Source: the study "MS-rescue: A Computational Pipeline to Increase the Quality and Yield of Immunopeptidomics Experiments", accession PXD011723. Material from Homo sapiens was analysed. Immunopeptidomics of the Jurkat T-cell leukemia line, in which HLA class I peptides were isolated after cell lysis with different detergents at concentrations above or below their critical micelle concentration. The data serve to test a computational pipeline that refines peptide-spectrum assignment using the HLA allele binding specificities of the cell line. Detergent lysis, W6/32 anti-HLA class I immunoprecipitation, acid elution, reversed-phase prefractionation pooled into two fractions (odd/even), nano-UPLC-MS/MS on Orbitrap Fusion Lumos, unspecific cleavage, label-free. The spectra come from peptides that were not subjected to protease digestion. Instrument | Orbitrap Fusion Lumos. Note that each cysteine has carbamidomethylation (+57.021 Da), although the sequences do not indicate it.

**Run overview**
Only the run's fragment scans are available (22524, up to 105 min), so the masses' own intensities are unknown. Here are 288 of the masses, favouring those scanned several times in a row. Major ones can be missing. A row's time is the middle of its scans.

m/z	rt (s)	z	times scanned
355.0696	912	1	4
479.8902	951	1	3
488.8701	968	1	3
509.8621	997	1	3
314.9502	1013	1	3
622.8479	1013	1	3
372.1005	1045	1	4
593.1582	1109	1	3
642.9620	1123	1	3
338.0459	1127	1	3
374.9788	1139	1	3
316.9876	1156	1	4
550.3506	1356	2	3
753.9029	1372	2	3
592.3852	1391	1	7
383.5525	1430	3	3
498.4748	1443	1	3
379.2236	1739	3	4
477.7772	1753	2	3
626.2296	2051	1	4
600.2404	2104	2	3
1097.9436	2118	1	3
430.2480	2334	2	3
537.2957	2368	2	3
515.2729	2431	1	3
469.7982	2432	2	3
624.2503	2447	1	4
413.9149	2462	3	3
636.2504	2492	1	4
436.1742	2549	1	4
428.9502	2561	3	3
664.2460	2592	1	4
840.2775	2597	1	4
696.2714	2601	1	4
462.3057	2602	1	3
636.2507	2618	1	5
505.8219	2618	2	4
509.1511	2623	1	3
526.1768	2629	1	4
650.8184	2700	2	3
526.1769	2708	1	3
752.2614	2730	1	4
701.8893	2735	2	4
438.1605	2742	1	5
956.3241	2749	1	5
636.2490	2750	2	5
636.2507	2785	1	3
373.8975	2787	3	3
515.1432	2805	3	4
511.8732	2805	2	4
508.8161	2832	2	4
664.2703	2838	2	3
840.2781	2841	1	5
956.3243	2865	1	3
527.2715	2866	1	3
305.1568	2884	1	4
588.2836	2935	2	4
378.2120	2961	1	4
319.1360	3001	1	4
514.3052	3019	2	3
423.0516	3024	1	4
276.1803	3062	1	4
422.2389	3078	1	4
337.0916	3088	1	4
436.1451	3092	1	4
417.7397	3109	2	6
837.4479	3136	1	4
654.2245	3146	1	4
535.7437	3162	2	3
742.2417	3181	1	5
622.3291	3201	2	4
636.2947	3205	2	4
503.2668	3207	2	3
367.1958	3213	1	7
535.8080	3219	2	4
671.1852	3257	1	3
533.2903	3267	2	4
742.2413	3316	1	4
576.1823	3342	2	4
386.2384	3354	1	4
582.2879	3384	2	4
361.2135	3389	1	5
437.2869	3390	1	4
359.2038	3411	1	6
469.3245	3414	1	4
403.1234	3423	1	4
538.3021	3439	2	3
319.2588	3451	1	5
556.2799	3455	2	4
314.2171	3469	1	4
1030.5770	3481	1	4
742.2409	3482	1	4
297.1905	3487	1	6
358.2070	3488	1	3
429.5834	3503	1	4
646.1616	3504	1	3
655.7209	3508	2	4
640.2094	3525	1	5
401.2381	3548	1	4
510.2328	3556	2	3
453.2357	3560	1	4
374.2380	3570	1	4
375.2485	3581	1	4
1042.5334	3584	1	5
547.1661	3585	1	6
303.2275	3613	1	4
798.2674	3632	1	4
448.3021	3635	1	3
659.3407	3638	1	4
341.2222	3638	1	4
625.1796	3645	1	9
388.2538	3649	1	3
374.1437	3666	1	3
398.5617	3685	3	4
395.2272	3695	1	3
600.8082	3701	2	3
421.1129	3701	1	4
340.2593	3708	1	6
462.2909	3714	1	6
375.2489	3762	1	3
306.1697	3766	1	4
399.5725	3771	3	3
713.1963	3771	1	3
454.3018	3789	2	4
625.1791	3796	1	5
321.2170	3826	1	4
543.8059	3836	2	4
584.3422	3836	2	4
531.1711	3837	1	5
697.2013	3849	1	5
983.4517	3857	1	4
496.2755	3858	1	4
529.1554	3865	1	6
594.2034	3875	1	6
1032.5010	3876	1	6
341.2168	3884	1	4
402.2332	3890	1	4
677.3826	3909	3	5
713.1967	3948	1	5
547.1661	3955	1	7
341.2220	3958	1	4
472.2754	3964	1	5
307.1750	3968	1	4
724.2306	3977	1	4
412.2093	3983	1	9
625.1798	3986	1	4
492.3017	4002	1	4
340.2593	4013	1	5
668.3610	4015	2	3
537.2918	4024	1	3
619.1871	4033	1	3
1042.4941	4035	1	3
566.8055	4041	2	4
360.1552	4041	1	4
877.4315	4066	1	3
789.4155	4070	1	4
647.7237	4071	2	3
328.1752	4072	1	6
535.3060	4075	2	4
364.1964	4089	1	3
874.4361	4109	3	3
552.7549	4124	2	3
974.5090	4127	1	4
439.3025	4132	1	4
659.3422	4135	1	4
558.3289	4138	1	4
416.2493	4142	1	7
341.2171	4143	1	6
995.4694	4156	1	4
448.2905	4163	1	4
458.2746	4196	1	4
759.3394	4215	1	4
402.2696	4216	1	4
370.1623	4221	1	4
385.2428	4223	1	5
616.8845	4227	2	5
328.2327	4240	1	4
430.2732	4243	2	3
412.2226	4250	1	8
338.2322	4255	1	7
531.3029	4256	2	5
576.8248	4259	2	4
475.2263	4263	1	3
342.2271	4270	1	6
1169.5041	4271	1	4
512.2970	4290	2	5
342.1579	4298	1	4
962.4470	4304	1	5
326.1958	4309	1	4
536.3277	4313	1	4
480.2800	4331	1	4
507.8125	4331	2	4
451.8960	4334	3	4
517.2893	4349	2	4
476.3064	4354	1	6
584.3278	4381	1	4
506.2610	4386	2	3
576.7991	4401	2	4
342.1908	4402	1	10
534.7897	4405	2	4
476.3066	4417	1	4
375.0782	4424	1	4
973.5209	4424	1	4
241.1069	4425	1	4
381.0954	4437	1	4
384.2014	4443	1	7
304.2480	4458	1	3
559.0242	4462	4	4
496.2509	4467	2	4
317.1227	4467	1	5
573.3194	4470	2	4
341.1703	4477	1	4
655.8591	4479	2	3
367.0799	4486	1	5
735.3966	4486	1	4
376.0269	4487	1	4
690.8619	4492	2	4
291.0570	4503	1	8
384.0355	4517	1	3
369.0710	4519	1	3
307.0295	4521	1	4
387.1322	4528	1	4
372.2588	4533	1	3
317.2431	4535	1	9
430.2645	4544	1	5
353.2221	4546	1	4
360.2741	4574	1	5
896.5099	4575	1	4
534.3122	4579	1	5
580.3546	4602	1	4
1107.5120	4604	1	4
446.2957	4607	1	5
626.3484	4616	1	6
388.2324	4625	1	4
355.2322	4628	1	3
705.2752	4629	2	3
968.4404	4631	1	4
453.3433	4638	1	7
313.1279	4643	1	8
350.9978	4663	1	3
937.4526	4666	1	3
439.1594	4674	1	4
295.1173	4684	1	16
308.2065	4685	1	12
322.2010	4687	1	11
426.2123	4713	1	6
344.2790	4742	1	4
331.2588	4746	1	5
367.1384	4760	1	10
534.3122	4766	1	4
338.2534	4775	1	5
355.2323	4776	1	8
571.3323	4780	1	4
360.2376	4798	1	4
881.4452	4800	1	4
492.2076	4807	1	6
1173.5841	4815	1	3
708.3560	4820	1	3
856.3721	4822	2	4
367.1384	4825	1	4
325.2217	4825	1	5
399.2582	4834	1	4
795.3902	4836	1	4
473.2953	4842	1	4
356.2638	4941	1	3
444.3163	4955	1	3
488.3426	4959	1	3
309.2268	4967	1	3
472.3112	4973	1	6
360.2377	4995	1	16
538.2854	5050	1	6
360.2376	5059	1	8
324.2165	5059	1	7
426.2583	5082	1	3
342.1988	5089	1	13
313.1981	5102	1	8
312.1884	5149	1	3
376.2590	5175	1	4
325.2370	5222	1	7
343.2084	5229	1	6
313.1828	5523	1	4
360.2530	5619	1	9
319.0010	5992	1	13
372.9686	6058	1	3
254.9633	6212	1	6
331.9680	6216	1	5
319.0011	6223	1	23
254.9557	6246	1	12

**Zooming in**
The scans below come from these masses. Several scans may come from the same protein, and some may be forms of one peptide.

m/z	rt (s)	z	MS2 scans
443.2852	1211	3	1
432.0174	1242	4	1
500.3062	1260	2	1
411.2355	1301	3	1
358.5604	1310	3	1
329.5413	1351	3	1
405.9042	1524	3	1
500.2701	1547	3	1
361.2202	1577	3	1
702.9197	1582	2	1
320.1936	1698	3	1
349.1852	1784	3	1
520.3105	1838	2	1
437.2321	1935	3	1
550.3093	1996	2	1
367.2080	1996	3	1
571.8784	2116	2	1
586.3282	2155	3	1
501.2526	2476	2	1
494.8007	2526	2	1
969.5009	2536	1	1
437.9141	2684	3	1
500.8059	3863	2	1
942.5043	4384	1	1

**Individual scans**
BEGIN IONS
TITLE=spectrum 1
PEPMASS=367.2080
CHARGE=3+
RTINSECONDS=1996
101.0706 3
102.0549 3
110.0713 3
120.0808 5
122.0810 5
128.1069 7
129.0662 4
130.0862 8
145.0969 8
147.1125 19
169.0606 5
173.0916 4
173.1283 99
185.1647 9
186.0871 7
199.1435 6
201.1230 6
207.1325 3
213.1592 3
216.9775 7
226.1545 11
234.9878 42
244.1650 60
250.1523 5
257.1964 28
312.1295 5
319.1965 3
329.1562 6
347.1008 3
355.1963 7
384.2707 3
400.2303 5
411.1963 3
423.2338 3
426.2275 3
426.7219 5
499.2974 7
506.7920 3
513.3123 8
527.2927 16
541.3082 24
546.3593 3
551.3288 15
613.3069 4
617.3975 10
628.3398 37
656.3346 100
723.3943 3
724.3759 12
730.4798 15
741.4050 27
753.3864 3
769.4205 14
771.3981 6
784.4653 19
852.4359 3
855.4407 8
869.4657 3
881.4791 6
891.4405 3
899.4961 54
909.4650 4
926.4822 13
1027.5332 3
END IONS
Rank 1: SIDGRVVEPK (secure)
From: Heterogeneous nuclear ribonucleoproteins A2/B1 (HNRNPA2B1, P22626)
Identified fragments: y1 147.1125; y2 244.1650; y7 784.4653; y8 899.4961; y9^2+ 506.7920; b2 201.1230; b6 628.3398; y1-17 130.0862; y2-18 226.1545; y3-18 355.1963; y8-18 881.4791; a2 173.1283; int(DGR) 329.1562; immonium E 102.0549

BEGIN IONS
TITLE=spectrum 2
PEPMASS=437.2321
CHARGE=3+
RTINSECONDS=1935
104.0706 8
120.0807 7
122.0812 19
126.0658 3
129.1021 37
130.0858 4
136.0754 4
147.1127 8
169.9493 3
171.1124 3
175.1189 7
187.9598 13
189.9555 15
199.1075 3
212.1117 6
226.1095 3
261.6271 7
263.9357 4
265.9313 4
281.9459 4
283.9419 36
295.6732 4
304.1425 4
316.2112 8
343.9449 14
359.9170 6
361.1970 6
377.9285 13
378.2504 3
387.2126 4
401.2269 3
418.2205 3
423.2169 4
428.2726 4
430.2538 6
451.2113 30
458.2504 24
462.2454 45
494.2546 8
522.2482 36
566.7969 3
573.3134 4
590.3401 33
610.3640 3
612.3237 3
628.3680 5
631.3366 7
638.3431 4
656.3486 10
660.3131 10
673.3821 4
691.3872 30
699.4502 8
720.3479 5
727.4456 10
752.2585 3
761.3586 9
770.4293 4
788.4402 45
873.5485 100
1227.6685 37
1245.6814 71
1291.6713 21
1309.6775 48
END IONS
Rank 1: RM[Oxidation]FAPTKTWR (secure)
From: Large ribosomal subunit protein uL4 (RPL4, P36578)
Identified fragments: y1 175.1189; y2 361.1970; y3 462.2454; y4 590.3401; y4^2+ 295.6732; y5 691.3872; y6 788.4402; b2 304.1425; b3 451.2113; b3^2+ 226.1095; b4 522.2482; b4^2+ 261.6271; b6 720.3479; y4-17 573.3134; y5-18 673.3821; y6-18 770.4293; b3-64 387.2126; b4-64 458.2504; b6-64 656.3486; a3 423.2169; a4 494.2546; prec 1309.6775; immonium F 120.0807

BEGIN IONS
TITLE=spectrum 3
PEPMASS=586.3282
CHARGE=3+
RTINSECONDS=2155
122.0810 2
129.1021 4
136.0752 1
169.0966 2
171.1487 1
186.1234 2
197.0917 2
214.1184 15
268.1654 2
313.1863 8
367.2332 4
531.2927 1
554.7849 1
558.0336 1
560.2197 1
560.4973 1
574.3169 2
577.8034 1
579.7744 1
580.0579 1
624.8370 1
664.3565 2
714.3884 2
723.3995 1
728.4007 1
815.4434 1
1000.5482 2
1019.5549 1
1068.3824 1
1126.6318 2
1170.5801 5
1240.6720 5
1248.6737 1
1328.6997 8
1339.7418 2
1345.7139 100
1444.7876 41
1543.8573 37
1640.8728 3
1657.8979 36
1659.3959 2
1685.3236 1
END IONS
Rank 1: VNVVPTFGKKKGPNANS (secure)
From: Ubiquitin-like FUBI-ribosomal protein eS30 fusion protein (FAU, P62861)
Identified fragments: y10 1000.5482; y11^2+ 574.3169; y12 1248.6737; y12^2+ 624.8370; y13 1345.7139; y14 1444.7876; y15 1543.8573; y16 1657.8979; b2 214.1184; b3 313.1863; y13-17 1328.6997; y13-18^2+ 664.3565; y14-17^2+ 714.3884; y16-17 1640.8728; b2-17 197.0917; a2 186.1234; int(PTFGK) 531.2927

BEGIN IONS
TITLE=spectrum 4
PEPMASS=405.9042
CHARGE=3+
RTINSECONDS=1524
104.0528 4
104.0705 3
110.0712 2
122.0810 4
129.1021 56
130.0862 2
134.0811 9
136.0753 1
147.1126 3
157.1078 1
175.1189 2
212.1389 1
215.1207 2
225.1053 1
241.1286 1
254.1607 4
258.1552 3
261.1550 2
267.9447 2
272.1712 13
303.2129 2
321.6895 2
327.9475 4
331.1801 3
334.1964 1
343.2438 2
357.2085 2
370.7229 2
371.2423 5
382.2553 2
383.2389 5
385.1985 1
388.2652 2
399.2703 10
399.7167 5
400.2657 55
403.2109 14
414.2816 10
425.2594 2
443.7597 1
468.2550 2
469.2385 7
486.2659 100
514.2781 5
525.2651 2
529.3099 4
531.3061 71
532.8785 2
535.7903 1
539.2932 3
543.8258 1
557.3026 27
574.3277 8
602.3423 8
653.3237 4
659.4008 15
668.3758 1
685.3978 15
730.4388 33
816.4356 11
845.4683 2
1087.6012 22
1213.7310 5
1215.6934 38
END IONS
Rank 1: RTLDAKMPRK (secure)
From: La-related protein 1 (LARP1, Q6PKG0)
Identified fragments: y1 147.1126; y2 303.2129; y3 400.2657; y4 531.3061; y5 659.4008; y6 730.4388; y7 845.4683; b2 258.1552; b3 371.2423; b4 486.2659; b5 557.3026; b6 685.3978; b7 816.4356; y1-18 129.1021; y1-17 130.0862; y3-18 382.2553; y3-17 383.2389; y4-17 514.2781; y5-17^2+ 321.6895; y6-17^2+ 357.2085; b2-17 241.1286; b4-18 468.2550; b4-17 469.2385; b5-18 539.2932; b6-17 668.3758; b6-18^2+ 334.1964; b7-18^2+ 399.7167; a3 343.2438; a5 529.3099; prec 1215.6934; int(PR) 254.1607; int(AKM) 331.1801; int(MPR) 385.1985; immonium M 104.0528

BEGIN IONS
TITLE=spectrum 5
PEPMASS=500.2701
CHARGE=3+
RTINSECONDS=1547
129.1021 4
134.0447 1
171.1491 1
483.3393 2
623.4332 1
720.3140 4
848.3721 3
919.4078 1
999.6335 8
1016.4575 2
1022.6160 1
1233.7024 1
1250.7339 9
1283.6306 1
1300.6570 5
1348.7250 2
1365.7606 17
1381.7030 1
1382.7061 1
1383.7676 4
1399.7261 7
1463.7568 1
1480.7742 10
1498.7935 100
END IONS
Rank 1: VVRKPAQSRLDDD (secure)
From: Small ribosomal subunit protein uS15m (MRPS15, P82914)
Identified fragments: y1 134.0447; y6 720.3140; y7 848.3721; y8 919.4078; y9 1016.4575; y11 1300.6570; y12 1399.7261; b4 483.3393; b9 1022.6160; b11 1250.7339; b12 1365.7606; y11-17 1283.6306; y12-18 1381.7030; y12-17 1382.7061; b11-17 1233.7024; b12-17 1348.7250; a2 171.1491; prec 1498.7935

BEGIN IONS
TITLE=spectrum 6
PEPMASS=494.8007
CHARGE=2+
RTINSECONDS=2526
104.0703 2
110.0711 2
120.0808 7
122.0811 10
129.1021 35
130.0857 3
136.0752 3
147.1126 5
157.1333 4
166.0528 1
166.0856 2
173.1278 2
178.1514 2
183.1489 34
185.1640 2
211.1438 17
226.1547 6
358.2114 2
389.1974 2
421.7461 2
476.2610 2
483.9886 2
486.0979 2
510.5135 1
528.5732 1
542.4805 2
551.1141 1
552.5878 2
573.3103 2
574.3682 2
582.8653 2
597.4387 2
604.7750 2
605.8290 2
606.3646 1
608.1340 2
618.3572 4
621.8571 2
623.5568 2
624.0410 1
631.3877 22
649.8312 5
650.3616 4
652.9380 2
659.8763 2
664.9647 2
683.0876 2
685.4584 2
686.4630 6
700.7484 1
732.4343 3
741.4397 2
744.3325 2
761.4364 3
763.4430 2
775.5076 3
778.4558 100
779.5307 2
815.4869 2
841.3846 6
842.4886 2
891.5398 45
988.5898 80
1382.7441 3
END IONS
Rank 1: PLFGGRLTK (secure)
From: ATP-binding cassette sub-family D member 3 (ABCD3, P28288)
Identified fragments: y1 147.1126; y5 574.3682; y6 631.3877; y7 778.4558; y8 891.5398; b2 211.1438; b3 358.2114; b7 741.4397; b8 842.4886; b8^2+ 421.7461; y1-18 129.1021; y1-17 130.0857; y7-17 761.4364; a2 183.1489; prec 988.5898; immonium F 120.0808

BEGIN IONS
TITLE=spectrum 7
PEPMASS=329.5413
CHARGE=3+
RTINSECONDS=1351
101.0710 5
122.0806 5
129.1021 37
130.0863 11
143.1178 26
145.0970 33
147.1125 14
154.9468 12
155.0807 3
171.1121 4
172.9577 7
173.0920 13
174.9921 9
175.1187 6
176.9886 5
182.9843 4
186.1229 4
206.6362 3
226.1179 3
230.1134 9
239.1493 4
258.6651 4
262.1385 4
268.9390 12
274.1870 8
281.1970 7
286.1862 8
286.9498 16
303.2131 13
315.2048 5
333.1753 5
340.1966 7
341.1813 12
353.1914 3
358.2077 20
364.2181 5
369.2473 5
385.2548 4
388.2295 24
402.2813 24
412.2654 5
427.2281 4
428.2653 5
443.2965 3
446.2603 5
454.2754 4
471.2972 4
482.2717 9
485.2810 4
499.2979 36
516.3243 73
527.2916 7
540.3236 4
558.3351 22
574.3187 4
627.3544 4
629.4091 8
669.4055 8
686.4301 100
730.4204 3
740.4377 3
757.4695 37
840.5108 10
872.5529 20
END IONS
Rank 1: KTAGINVRK (secure)
From: T-complex protein 1 subunit delta (CCT4, P50991)
Identified fragments: y1 147.1125; y2 303.2131; y3 402.2813; y4 516.3243; y4^2+ 258.6651; y5 629.4091; y5^2+ 315.2048; y6 686.4301; y7 757.4695; b4 358.2077; b8 840.5108; y1-18 129.1021; y1-17 130.0863; y2-17 286.1862; y3-17 385.2548; y4-17 499.2979; y6-17 669.4055; y7-17 740.4377; b4-18 340.1966; b4-17 341.1813; int(GI-28) 143.1178; int(TA-28) 145.0970; int(TA-18) 155.0807; int(GI) 171.1121; int(TA) 173.0920; int(TAG) 230.1134

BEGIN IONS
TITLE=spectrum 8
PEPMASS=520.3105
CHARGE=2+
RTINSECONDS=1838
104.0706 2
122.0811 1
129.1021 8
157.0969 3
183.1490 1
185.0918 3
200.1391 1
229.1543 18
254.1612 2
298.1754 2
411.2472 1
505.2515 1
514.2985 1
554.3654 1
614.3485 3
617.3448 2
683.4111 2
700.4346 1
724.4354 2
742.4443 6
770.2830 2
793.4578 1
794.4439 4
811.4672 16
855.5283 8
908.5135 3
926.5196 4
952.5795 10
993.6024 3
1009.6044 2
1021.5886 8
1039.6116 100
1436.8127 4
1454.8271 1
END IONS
Rank 1: SPLKKEQPL (secure)
From: Akirin-2 (AKIRIN2, Q53H80)
Identified fragments: y2 229.1543; y5 614.3485; y6 742.4443; y7 855.5283; y8 952.5795; b2 185.0918; b3 298.1754; b5 554.3654; b6 683.4111; b7 811.4672; b8 908.5135; y6-18 724.4354; b7-18 793.4578; b7-17 794.4439; a2 157.0969; prec 1039.6116; int(KKEQ) 514.2985

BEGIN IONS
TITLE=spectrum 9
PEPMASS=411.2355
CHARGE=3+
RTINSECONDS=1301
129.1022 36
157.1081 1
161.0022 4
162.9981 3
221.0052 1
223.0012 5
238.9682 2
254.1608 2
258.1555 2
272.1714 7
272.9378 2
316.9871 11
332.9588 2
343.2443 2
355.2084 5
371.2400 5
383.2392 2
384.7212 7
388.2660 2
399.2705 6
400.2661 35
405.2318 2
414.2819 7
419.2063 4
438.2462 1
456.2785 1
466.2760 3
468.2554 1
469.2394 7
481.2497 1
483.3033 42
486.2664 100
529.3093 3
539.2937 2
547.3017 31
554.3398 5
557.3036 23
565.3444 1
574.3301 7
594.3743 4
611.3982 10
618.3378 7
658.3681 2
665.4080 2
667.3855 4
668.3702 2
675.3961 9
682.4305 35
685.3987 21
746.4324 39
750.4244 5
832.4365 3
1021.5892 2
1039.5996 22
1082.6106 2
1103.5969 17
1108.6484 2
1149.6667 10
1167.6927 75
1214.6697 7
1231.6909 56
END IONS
Against scan 4, this peptide measures about 15.99 Da heavier. The peaks in common include scan 4's b2, b3, b4, b5, b6 and y3. Shifted by that mass: that scan's b7 to 832.4365, y4 to 547.3017, y5 to 675.3961, y6 to 746.4324.
Rank 1: RTLDAKM[Oxidation]PRK (secure)
From: La-related protein 1 (LARP1, Q6PKG0)
Identified fragments: y3 400.2661; y4 547.3017; y5 675.3961; y6 746.4324; b2 258.1555; b3 371.2400; b4 486.2664; b5 557.3036; b6 685.3987; b7 832.4365; y1-18 129.1022; y3-17 383.2392; y4-64 483.3033; y5-64 611.3982; y5-17 658.3681; y6-64 682.4305; b4-18 468.2554; b4-17 469.2394; b5-18 539.2937; b6-18 667.3855; b6-17 668.3702; b9-64 1021.5892; a3 343.2443; a5 529.3093; prec-18^3+ 405.2318; prec 1231.6909; int(PR) 254.1608

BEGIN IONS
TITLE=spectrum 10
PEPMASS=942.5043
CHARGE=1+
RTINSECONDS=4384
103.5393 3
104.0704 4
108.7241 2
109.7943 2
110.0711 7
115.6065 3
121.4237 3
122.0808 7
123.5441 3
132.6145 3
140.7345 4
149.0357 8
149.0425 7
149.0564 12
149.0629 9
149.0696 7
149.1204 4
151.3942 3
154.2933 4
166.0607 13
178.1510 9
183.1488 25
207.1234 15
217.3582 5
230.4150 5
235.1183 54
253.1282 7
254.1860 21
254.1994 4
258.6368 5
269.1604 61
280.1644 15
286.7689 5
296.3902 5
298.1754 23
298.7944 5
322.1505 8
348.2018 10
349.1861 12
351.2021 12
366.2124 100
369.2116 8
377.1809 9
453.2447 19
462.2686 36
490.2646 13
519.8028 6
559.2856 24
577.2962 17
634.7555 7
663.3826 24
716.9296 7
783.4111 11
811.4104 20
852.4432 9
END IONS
Rank 1: [Gln->pyro-Glu]-QPAPISPHL (secure)
From: Calcium-binding and coiled-coil domain-containing protein 1 (CALCOCO1, Q9P1Z2)
Identified fragments: y2 269.1604; y3 366.2124; y4 453.2447; y6 663.3826; b4 377.1809; b5 490.2646; b6 577.2962; b8 811.4104; y3-18 348.2018; b6-18 559.2856; a4 349.1861; a5 462.2686; a8 783.4111; int(PH-28) 207.1234; int(PH) 235.1183; int(PIS-18) 280.1644; int(PIS) 298.1754; int(SPH) 322.1505; int(APIS) 369.2116; immonium H 110.0711

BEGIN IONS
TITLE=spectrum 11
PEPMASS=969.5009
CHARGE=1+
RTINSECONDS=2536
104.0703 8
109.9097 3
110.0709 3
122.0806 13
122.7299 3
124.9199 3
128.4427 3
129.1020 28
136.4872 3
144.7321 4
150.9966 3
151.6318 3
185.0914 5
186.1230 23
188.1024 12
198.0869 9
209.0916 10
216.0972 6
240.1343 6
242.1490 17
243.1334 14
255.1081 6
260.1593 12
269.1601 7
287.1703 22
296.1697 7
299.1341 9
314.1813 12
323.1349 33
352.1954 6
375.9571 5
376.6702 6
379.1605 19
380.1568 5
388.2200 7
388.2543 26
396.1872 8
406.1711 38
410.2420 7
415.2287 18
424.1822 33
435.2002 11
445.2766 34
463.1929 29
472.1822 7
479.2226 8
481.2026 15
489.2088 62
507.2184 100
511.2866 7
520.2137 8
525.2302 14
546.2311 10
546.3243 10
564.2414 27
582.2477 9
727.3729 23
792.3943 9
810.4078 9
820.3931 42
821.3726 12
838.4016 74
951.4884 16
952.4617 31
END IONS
Rank 1: [Gln->pyro-Glu]-QPNTTGKQL (secure)
From: Moesin (MSN, P26038) (or a close relative)
Identified fragments: y2 260.1593; y3 388.2543; y4 445.2766; y5 546.3243; b2 209.0916; b3 323.1349; b4 424.1822; b5 525.2302; b6 582.2477; b8 838.4016; y2-18 242.1490; b4-18 406.1711; b5-18 507.2184; b6-18 564.2414; b8-18 820.3931; b8-17 821.3726; a4 396.1872; a8 810.4078; prec-18 951.4884; int(GK) 186.1230; int(NT-28) 188.1024; int(NT-18) 198.0869; int(NT) 216.0972; int(TGK-18) 269.1601; int(TGK) 287.1703; int(GKQ) 314.1813; int(TTGK) 388.2200; int(TGKQ) 415.2287

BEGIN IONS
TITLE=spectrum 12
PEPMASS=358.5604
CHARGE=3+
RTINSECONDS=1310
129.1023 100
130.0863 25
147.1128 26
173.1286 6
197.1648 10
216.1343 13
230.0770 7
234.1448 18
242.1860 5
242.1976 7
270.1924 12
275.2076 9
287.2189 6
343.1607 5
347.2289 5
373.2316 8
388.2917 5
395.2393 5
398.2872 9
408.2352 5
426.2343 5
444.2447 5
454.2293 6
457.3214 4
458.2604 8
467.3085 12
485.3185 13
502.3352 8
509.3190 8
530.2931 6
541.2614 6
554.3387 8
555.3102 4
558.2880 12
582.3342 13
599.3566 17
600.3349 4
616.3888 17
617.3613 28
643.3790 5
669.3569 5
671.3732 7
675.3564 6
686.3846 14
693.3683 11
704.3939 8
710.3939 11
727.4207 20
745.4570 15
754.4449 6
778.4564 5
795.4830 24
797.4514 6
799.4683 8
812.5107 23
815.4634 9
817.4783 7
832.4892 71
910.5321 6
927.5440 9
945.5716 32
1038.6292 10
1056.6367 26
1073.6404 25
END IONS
Rank 1: KLSKDNLKK (secure)
From: U3 small nucleolar RNA-associated protein 18 homolog (UTP18, Q9Y5J1)
Identified fragments: y1 147.1128; y2 275.2076; y3 388.2917; y4 502.3352; y5 617.3613; y6 745.4570; y6^2+ 373.2316; y7 832.4892; y8 945.5716; b2 242.1860; b6 686.3846; b7 799.4683; y1-18 129.1023; y1-17 130.0863; y5-18 599.3566; y5-17 600.3349; y7-17 815.4634; y7-17^2+ 408.2352; b5-17 555.3102; b6-17 669.3569; b8-17 910.5321; int(DNL) 343.1607; int(LSKD) 444.2447

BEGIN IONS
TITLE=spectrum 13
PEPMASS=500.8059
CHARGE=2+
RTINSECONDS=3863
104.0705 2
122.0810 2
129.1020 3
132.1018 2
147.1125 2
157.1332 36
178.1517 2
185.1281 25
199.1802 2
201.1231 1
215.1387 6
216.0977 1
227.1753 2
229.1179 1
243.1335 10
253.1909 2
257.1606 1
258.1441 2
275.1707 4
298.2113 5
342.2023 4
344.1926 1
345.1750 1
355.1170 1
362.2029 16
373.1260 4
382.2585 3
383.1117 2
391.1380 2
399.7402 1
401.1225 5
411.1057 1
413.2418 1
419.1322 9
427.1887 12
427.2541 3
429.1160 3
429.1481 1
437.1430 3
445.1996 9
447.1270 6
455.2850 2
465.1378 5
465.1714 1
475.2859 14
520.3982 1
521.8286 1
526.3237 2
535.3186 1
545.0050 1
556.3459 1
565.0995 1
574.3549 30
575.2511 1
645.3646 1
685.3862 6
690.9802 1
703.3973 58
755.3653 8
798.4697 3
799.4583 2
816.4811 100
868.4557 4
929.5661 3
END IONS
Rank 1: ALLEVLSQK (secure)
From: Filamin-A (FLNA, P21333) (or a close relative)
Identified fragments: y1 147.1125; y2 275.1707; y3 362.2029; y4 475.2859; y5 574.3549; y6 703.3973; y7 816.4811; y8 929.5661; b2 185.1281; b3 298.2113; b4 427.2541; b5 526.3237; y1-18 129.1020; y2-18 257.1606; y2-17 258.1441; y3-18 344.1926; y3-17 345.1750; y5-18 556.3459; y6-18 685.3862; y7-18 798.4697; y7-17 799.4583; y7-18^2+ 399.7402; a2 157.1332; int(LL-28) 199.1802; int(LS) 201.1231; int(LE-28) 215.1387; int(SQ) 216.0977; int(LL) 227.1753; int(EV) 229.1179; int(LE) 243.1335; int(LEV) 342.2023; int(LLEV) 455.2850

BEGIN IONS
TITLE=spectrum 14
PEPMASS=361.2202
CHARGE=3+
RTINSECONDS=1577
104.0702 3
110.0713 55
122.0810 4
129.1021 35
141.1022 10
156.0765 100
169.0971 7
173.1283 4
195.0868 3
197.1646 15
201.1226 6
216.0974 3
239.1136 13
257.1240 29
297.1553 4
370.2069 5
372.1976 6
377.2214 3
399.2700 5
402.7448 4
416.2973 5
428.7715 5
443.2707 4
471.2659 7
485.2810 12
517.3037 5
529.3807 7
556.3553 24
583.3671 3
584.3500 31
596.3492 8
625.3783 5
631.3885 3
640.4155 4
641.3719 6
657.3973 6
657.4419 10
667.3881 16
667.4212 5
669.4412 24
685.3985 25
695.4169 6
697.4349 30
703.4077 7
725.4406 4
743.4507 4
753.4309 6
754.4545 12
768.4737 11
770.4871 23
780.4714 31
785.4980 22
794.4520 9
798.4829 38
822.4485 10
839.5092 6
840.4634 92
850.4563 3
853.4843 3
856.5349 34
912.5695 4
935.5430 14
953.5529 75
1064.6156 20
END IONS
Rank 1: KLSQRVITH (secure)
From: T-cell surface antigen CD2 (CD2, P06729)
Identified fragments: y1 156.0765; y2 257.1240; y3 370.2069; y5 625.3783; y6 753.4309; y6^2+ 377.2214; y7 840.4634; y8 953.5529; y2-18 239.1136; y7-18 822.4485; y8-18 935.5430; b5-17 596.3492; b6-17 695.4169; int(LS-28) 173.1283; int(LS) 201.1226; int(SQ) 216.0974; int(SQR) 372.1976; int(SQRV) 471.2659; int(LSQR) 485.2810; immonium H 110.0713

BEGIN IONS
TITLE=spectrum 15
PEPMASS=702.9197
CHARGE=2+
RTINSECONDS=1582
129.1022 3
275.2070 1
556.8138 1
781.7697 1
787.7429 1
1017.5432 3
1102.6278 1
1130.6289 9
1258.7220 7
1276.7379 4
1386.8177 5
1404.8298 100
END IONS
Rank 1: RVFQETQKLKK (probable); alternatively KRTAITTPNFKK (outside chance)
From: Small ribosomal subunit protein uS15m (MRPS15, P82914)
Identified fragments (best match): y2 275.2070; b8 1017.5432; b9 1130.6289; b10 1258.7220; y1-18 129.1022; b9-18^2+ 556.8138; prec 1404.8298

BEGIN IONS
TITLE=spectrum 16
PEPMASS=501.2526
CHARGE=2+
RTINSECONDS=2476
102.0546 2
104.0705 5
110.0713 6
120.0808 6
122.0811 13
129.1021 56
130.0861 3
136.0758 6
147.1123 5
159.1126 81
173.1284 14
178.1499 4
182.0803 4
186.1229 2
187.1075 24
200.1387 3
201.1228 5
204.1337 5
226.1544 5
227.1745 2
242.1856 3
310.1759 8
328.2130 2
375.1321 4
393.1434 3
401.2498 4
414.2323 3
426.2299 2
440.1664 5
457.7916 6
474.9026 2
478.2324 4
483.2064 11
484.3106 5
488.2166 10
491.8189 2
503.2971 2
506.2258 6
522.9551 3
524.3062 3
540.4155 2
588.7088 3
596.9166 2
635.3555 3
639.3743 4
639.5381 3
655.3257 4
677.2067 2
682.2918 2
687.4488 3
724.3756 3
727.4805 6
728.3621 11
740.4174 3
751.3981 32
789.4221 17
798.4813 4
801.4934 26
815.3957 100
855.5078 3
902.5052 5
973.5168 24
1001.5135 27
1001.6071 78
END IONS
Rank 1: SVSGM[Oxidation]TLKY (secure)
From: Zinc finger MYM-type protein 4 (ZMYM4, Q5VZL5)
Identified fragments: y1 182.0803; y2 310.1759; y4 524.3062; y6 728.3621; y7 815.3957; b2 187.1075; y7-64 751.3981; a2 159.1126; int(SGM[Oxidation]T) 393.1434; immonium Y 136.0758

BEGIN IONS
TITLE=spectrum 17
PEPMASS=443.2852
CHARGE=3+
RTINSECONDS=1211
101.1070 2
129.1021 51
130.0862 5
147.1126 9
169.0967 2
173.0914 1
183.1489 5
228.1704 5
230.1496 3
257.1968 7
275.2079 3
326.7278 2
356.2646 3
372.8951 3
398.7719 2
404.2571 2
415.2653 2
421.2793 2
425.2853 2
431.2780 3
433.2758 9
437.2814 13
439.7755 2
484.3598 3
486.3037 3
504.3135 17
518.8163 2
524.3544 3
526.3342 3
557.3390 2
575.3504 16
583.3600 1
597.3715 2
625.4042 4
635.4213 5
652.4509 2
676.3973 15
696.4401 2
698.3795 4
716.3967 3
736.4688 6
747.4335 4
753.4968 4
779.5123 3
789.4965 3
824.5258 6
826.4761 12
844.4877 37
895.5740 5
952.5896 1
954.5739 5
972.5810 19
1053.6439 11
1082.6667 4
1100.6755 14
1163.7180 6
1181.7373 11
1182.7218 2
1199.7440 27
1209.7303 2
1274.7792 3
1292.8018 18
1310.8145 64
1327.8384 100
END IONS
Rank 1: KVKKPATAAGTKK (secure)
From: Histone H1.3 (H1-3, P16402)
Identified fragments: y1 147.1126; y2 275.2079; y4 433.2758; y5 504.3135; y6 575.3504; y7 676.3973; y8 747.4335; y9 844.4877; y10 972.5810; y11 1100.6755; y12 1199.7440; b2 228.1704; b3 356.2646; b4 484.3598; b6 652.4509; b6^2+ 326.7278; b7 753.4968; b9 895.5740; b10 952.5896; b11 1053.6439; b12 1181.7373; y1-18 129.1021; y1-17 130.0862; y2-18 257.1968; y4-18 415.2653; y5-18 486.3037; y6-18 557.3390; y9-18 826.4761; y10-18 954.5739; y11-18 1082.6667; y12-17 1182.7218; b6-17 635.4213; b7-17 736.4688; b8-17^2+ 404.2571; b9-17^2+ 439.7755; b12-18 1163.7180; a1 101.1070; prec-18^3+ 437.2814; prec 1327.8384; int(PA) 169.0967; int(AT) 173.0914; int(TK) 230.1496; int(KKPA) 425.2853

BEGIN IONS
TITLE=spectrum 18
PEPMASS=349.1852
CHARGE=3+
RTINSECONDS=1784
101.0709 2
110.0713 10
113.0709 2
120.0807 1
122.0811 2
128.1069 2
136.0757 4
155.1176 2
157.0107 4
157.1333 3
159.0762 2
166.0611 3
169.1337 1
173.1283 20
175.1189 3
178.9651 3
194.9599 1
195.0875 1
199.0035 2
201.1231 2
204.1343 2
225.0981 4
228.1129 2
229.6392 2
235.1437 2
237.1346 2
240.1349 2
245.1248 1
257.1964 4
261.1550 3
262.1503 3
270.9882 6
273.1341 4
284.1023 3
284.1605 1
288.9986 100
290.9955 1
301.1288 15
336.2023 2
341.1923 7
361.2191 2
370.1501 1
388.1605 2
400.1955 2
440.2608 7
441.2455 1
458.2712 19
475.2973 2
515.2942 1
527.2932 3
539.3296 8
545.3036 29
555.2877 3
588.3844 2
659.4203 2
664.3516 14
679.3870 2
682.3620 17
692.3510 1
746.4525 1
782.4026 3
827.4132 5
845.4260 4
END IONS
Rank 1: TVYHSPVSR (secure)
From: Protein regulator of cytokinesis 1 (PRC1, O43663)
Identified fragments: y1 175.1189; y2 262.1503; y3 361.2191; y4 458.2712; y4^2+ 229.6392; y5 545.3036; y6 682.3620; y7 845.4260; b2 201.1231; y2-17 245.1248; y4-18 440.2608; y4-17 441.2455; y5-18 527.2932; y6-18 664.3516; y7-18 827.4132; a2 173.1283; int(SPV) 284.1605; int(YHS-18) 370.1501; int(YHS) 388.1605; int(VYH) 400.1955; immonium H 110.0713; immonium Y 136.0757

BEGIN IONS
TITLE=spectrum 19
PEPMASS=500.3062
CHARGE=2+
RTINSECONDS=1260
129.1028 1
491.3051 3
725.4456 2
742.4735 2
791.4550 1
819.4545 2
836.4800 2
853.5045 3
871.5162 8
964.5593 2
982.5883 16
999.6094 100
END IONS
Rank 1: RIGKVGNQK (probable); alternatively KQRVNVQK (outside chance)
From: 26S proteasome non-ATPase regulatory subunit 7 (PSMD7, P51665)
Identified fragments (best match): b7 725.4456; b8 853.5045; y1-18 129.1028; b8-17 836.4800; prec-18^2+ 491.3051; prec 999.6094

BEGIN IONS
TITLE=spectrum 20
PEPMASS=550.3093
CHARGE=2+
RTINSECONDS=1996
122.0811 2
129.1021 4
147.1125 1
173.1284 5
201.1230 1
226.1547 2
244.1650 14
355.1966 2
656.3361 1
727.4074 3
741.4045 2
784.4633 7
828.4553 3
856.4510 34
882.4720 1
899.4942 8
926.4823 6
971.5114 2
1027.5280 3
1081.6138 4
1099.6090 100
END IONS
The same neutral mass as scan 1, in a different charge state and at about the same time. Shared peaks include scan 1's b2, y1, y2, y7 and y8.
Rank 1: SIDGRVVEPK (secure)
From: Heterogeneous nuclear ribonucleoproteins A2/B1 (HNRNPA2B1, P22626)
Identified fragments: y1 147.1125; y2 244.1650; y7 784.4633; y8 899.4942; b2 201.1230; b7 727.4074; b8 856.4510; y1-18 129.1021; y2-18 226.1547; y3-18 355.1966; y8-17 882.4720; a2 173.1284; a8 828.4553; prec 1099.6090

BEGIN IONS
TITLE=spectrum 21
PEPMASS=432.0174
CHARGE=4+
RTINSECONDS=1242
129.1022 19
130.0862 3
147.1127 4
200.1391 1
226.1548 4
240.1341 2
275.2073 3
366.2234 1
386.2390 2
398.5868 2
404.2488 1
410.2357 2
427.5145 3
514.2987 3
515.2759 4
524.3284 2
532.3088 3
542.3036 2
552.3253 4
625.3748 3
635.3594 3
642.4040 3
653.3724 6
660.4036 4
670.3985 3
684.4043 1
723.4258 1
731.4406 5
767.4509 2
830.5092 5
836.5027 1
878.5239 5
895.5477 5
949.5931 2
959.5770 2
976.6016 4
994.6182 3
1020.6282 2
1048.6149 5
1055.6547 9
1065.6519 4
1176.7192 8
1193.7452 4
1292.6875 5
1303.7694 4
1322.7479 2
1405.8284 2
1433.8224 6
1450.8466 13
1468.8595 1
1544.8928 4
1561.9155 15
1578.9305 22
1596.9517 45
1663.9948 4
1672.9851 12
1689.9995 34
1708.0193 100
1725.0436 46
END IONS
Rank 1: KVRGQTPKVAKQEKK (secure)
From: Ubiquitin-like FUBI-ribosomal protein eS30 fusion protein (FAU, P62861)
Identified fragments: y1 147.1127; y2 275.2073; y3 404.2488; y4 532.3088; y5 660.4036; y6 731.4406; y6^2+ 366.2234; y7 830.5092; y9 1055.6547; y10^3+ 386.2390; y14 1596.9517; b6 670.3985; b7 767.4509; b8 895.5477; b9 994.6182; b10 1065.6519; b11 1193.7452; b11^3+ 398.5868; b13 1450.8466; b14 1578.9305; y1-18 129.1022; y1-17 130.0862; y4-18 514.2987; y4-17 515.2759; b5-17 552.3253; b6-17 653.3724; b8-17 878.5239; b9-18 976.6016; b10-17 1048.6149; b10-18^2+ 524.3284; b11-17 1176.7192; b13-17 1433.8224; b14-17 1561.9155; a6 642.4040; prec-18^4+ 427.5145; prec 1725.0436; int(AK) 200.1391; int(PK) 226.1548

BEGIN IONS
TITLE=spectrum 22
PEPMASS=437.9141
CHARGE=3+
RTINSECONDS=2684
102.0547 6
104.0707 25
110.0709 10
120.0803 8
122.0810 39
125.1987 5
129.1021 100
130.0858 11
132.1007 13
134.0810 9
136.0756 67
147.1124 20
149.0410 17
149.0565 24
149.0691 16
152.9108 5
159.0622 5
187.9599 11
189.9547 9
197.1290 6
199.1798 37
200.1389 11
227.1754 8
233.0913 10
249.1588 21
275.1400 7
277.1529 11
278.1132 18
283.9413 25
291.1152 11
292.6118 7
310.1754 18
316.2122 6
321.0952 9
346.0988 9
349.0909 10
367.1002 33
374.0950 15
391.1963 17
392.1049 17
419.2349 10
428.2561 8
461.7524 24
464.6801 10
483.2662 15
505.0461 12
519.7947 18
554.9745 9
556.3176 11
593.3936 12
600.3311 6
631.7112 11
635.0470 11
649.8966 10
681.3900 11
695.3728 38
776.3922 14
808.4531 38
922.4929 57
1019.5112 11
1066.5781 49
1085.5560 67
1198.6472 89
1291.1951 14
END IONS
Rank 1: ILYNIKQEYK (secure)
From: Akirin-2 (AKIRIN2, Q53H80)
Identified fragments: y1 147.1124; y2 310.1754; y5 695.3728; y6 808.4531; y7 922.4929; y7^2+ 461.7524; y8 1085.5560; y9 1198.6472; b2 227.1754; y1-18 129.1021; y1-17 130.0858; y4-18^2+ 275.1400; b5-17 600.3311; b7-18^2+ 428.2561; a2 199.1798; int(LYN) 391.1963; immonium E 102.0547; immonium Y 136.0756

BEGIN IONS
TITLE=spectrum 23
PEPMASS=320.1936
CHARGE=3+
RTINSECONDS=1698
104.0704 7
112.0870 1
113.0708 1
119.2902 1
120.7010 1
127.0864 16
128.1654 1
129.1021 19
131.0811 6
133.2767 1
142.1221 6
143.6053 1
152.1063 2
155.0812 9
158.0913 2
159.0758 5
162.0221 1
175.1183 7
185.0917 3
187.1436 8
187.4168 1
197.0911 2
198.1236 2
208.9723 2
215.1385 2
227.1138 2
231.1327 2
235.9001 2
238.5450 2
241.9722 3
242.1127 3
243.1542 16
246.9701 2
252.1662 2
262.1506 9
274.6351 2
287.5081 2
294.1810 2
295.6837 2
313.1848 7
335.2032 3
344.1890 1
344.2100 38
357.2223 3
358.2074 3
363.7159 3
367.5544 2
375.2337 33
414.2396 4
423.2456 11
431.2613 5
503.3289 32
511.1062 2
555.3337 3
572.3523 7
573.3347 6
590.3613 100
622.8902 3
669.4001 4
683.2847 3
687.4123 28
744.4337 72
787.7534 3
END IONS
Rank 1: ITGPSKLSR (secure)
From: Nuclear receptor corepressor 1 (NCOR1, O75376)
Identified fragments: y1 175.1183; y2 262.1506; y3 375.2337; y4 503.3289; y4^2+ 252.1662; y5 590.3613; y5^2+ 295.6837; y6 687.4123; y6^2+ 344.2100; y7 744.4337; y8^2+ 423.2456; b2 215.1385; y1-17 158.0913; y3-18 357.2223; y3-17 358.2074; y5-18 572.3523; y5-17 573.3347; y6-18 669.4001; y6-18^2+ 335.2032; y7-18^2+ 363.7159; y8-18^2+ 414.2396; a2 187.1436; int(GP-28) 127.0864; int(TG-28) 131.0811; int(GP) 155.0812; int(TG) 159.0758; int(PS) 185.0917; int(GPS) 242.1127; int(PSK) 313.1848; immonium R-17 112.0870

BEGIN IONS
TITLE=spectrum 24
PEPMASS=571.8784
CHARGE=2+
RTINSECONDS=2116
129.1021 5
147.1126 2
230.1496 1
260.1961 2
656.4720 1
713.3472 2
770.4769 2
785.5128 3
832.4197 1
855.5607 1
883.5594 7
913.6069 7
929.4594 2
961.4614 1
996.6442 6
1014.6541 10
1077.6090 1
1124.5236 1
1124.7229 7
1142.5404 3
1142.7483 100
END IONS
Rank 1: KTKEAVLLLK (secure)
From: Large ribosomal subunit protein uL4 (RPL4, P36578)
Identified fragments: y1 147.1126; y2 260.1961; y6 656.4720; y7 785.5128; y8 913.6069; y9 1014.6541; b2 230.1496; b7 770.4769; b8 883.5594; b9 996.6442; y1-18 129.1021; a8 855.5607; prec 1142.7483

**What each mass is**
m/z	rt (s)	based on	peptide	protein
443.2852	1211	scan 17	KVKKPATAAGTKK	H1-3
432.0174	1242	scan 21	KVRGQTPKVAKQEKK	FAU
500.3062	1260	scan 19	RIGKVGNQK	PSMD7
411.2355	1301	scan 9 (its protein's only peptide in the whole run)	RTLDAKM[Oxidation]PRK	LARP1 (rests on one peptide)
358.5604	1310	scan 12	KLSKDNLKK	UTP18
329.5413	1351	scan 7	KTAGINVRK	CCT4
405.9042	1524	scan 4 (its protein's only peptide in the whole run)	RTLDAKMPRK	LARP1 (rests on one peptide)
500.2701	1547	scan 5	VVRKPAQSRLDDD	MRPS15
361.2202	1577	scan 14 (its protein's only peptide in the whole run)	KLSQRVITH	CD2 (rests on one peptide)
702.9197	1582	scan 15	RVFQETQKLKK	MRPS15
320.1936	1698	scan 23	ITGPSKLSR	NCOR1
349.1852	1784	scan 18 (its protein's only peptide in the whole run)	TVYHSPVSR	PRC1 (rests on one peptide)
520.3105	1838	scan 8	SPLKKEQPL	AKIRIN2
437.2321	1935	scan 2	RM[Oxidation]FAPTKTWR	RPL4
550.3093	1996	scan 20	SIDGRVVEPK	HNRNPA2B1
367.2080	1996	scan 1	SIDGRVVEPK	HNRNPA2B1
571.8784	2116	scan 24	KTKEAVLLLK	RPL4
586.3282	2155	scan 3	VNVVPTFGKKKGPNANS	FAU
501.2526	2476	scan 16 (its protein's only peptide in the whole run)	SVSGM[Oxidation]TLKY	ZMYM4 (rests on one peptide)
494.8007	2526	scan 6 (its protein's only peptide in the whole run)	PLFGGRLTK	ABCD3 (rests on one peptide)
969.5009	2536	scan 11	[Gln->pyro-Glu]-QPNTTGKQL	MSN (or a close relative)
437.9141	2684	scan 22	ILYNIKQEYK	AKIRIN2
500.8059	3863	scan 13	ALLEVLSQK	FLNA (or a close relative)
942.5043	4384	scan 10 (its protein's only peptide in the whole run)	[Gln->pyro-Glu]-QPAPISPHL	CALCOCO1 (rests on one peptide)

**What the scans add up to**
- Scans 2 and 24: 2 peptides of Large ribosomal subunit protein uL4 (RPL4, P36578). These scans cover residues 100-109 and 163-172 of its 427 residues.
- Scans 3 and 21: 2 peptides of Ubiquitin-like FUBI-ribosomal protein eS30 fusion protein (FAU, P62861). These scans cover residues 85-99 and 117-133 of its 133 residues.
- Scans 5 and 15: 2 peptides of Small ribosomal subunit protein uS15m (MRPS15, P82914). These scans cover residues 54-66 and 212-222 of its 257 residues.
- Scans 8 and 22: 2 peptides of Akirin-2 (AKIRIN2, Q53H80). These scans cover residues 81-90 and 134-142 of its 203 residues.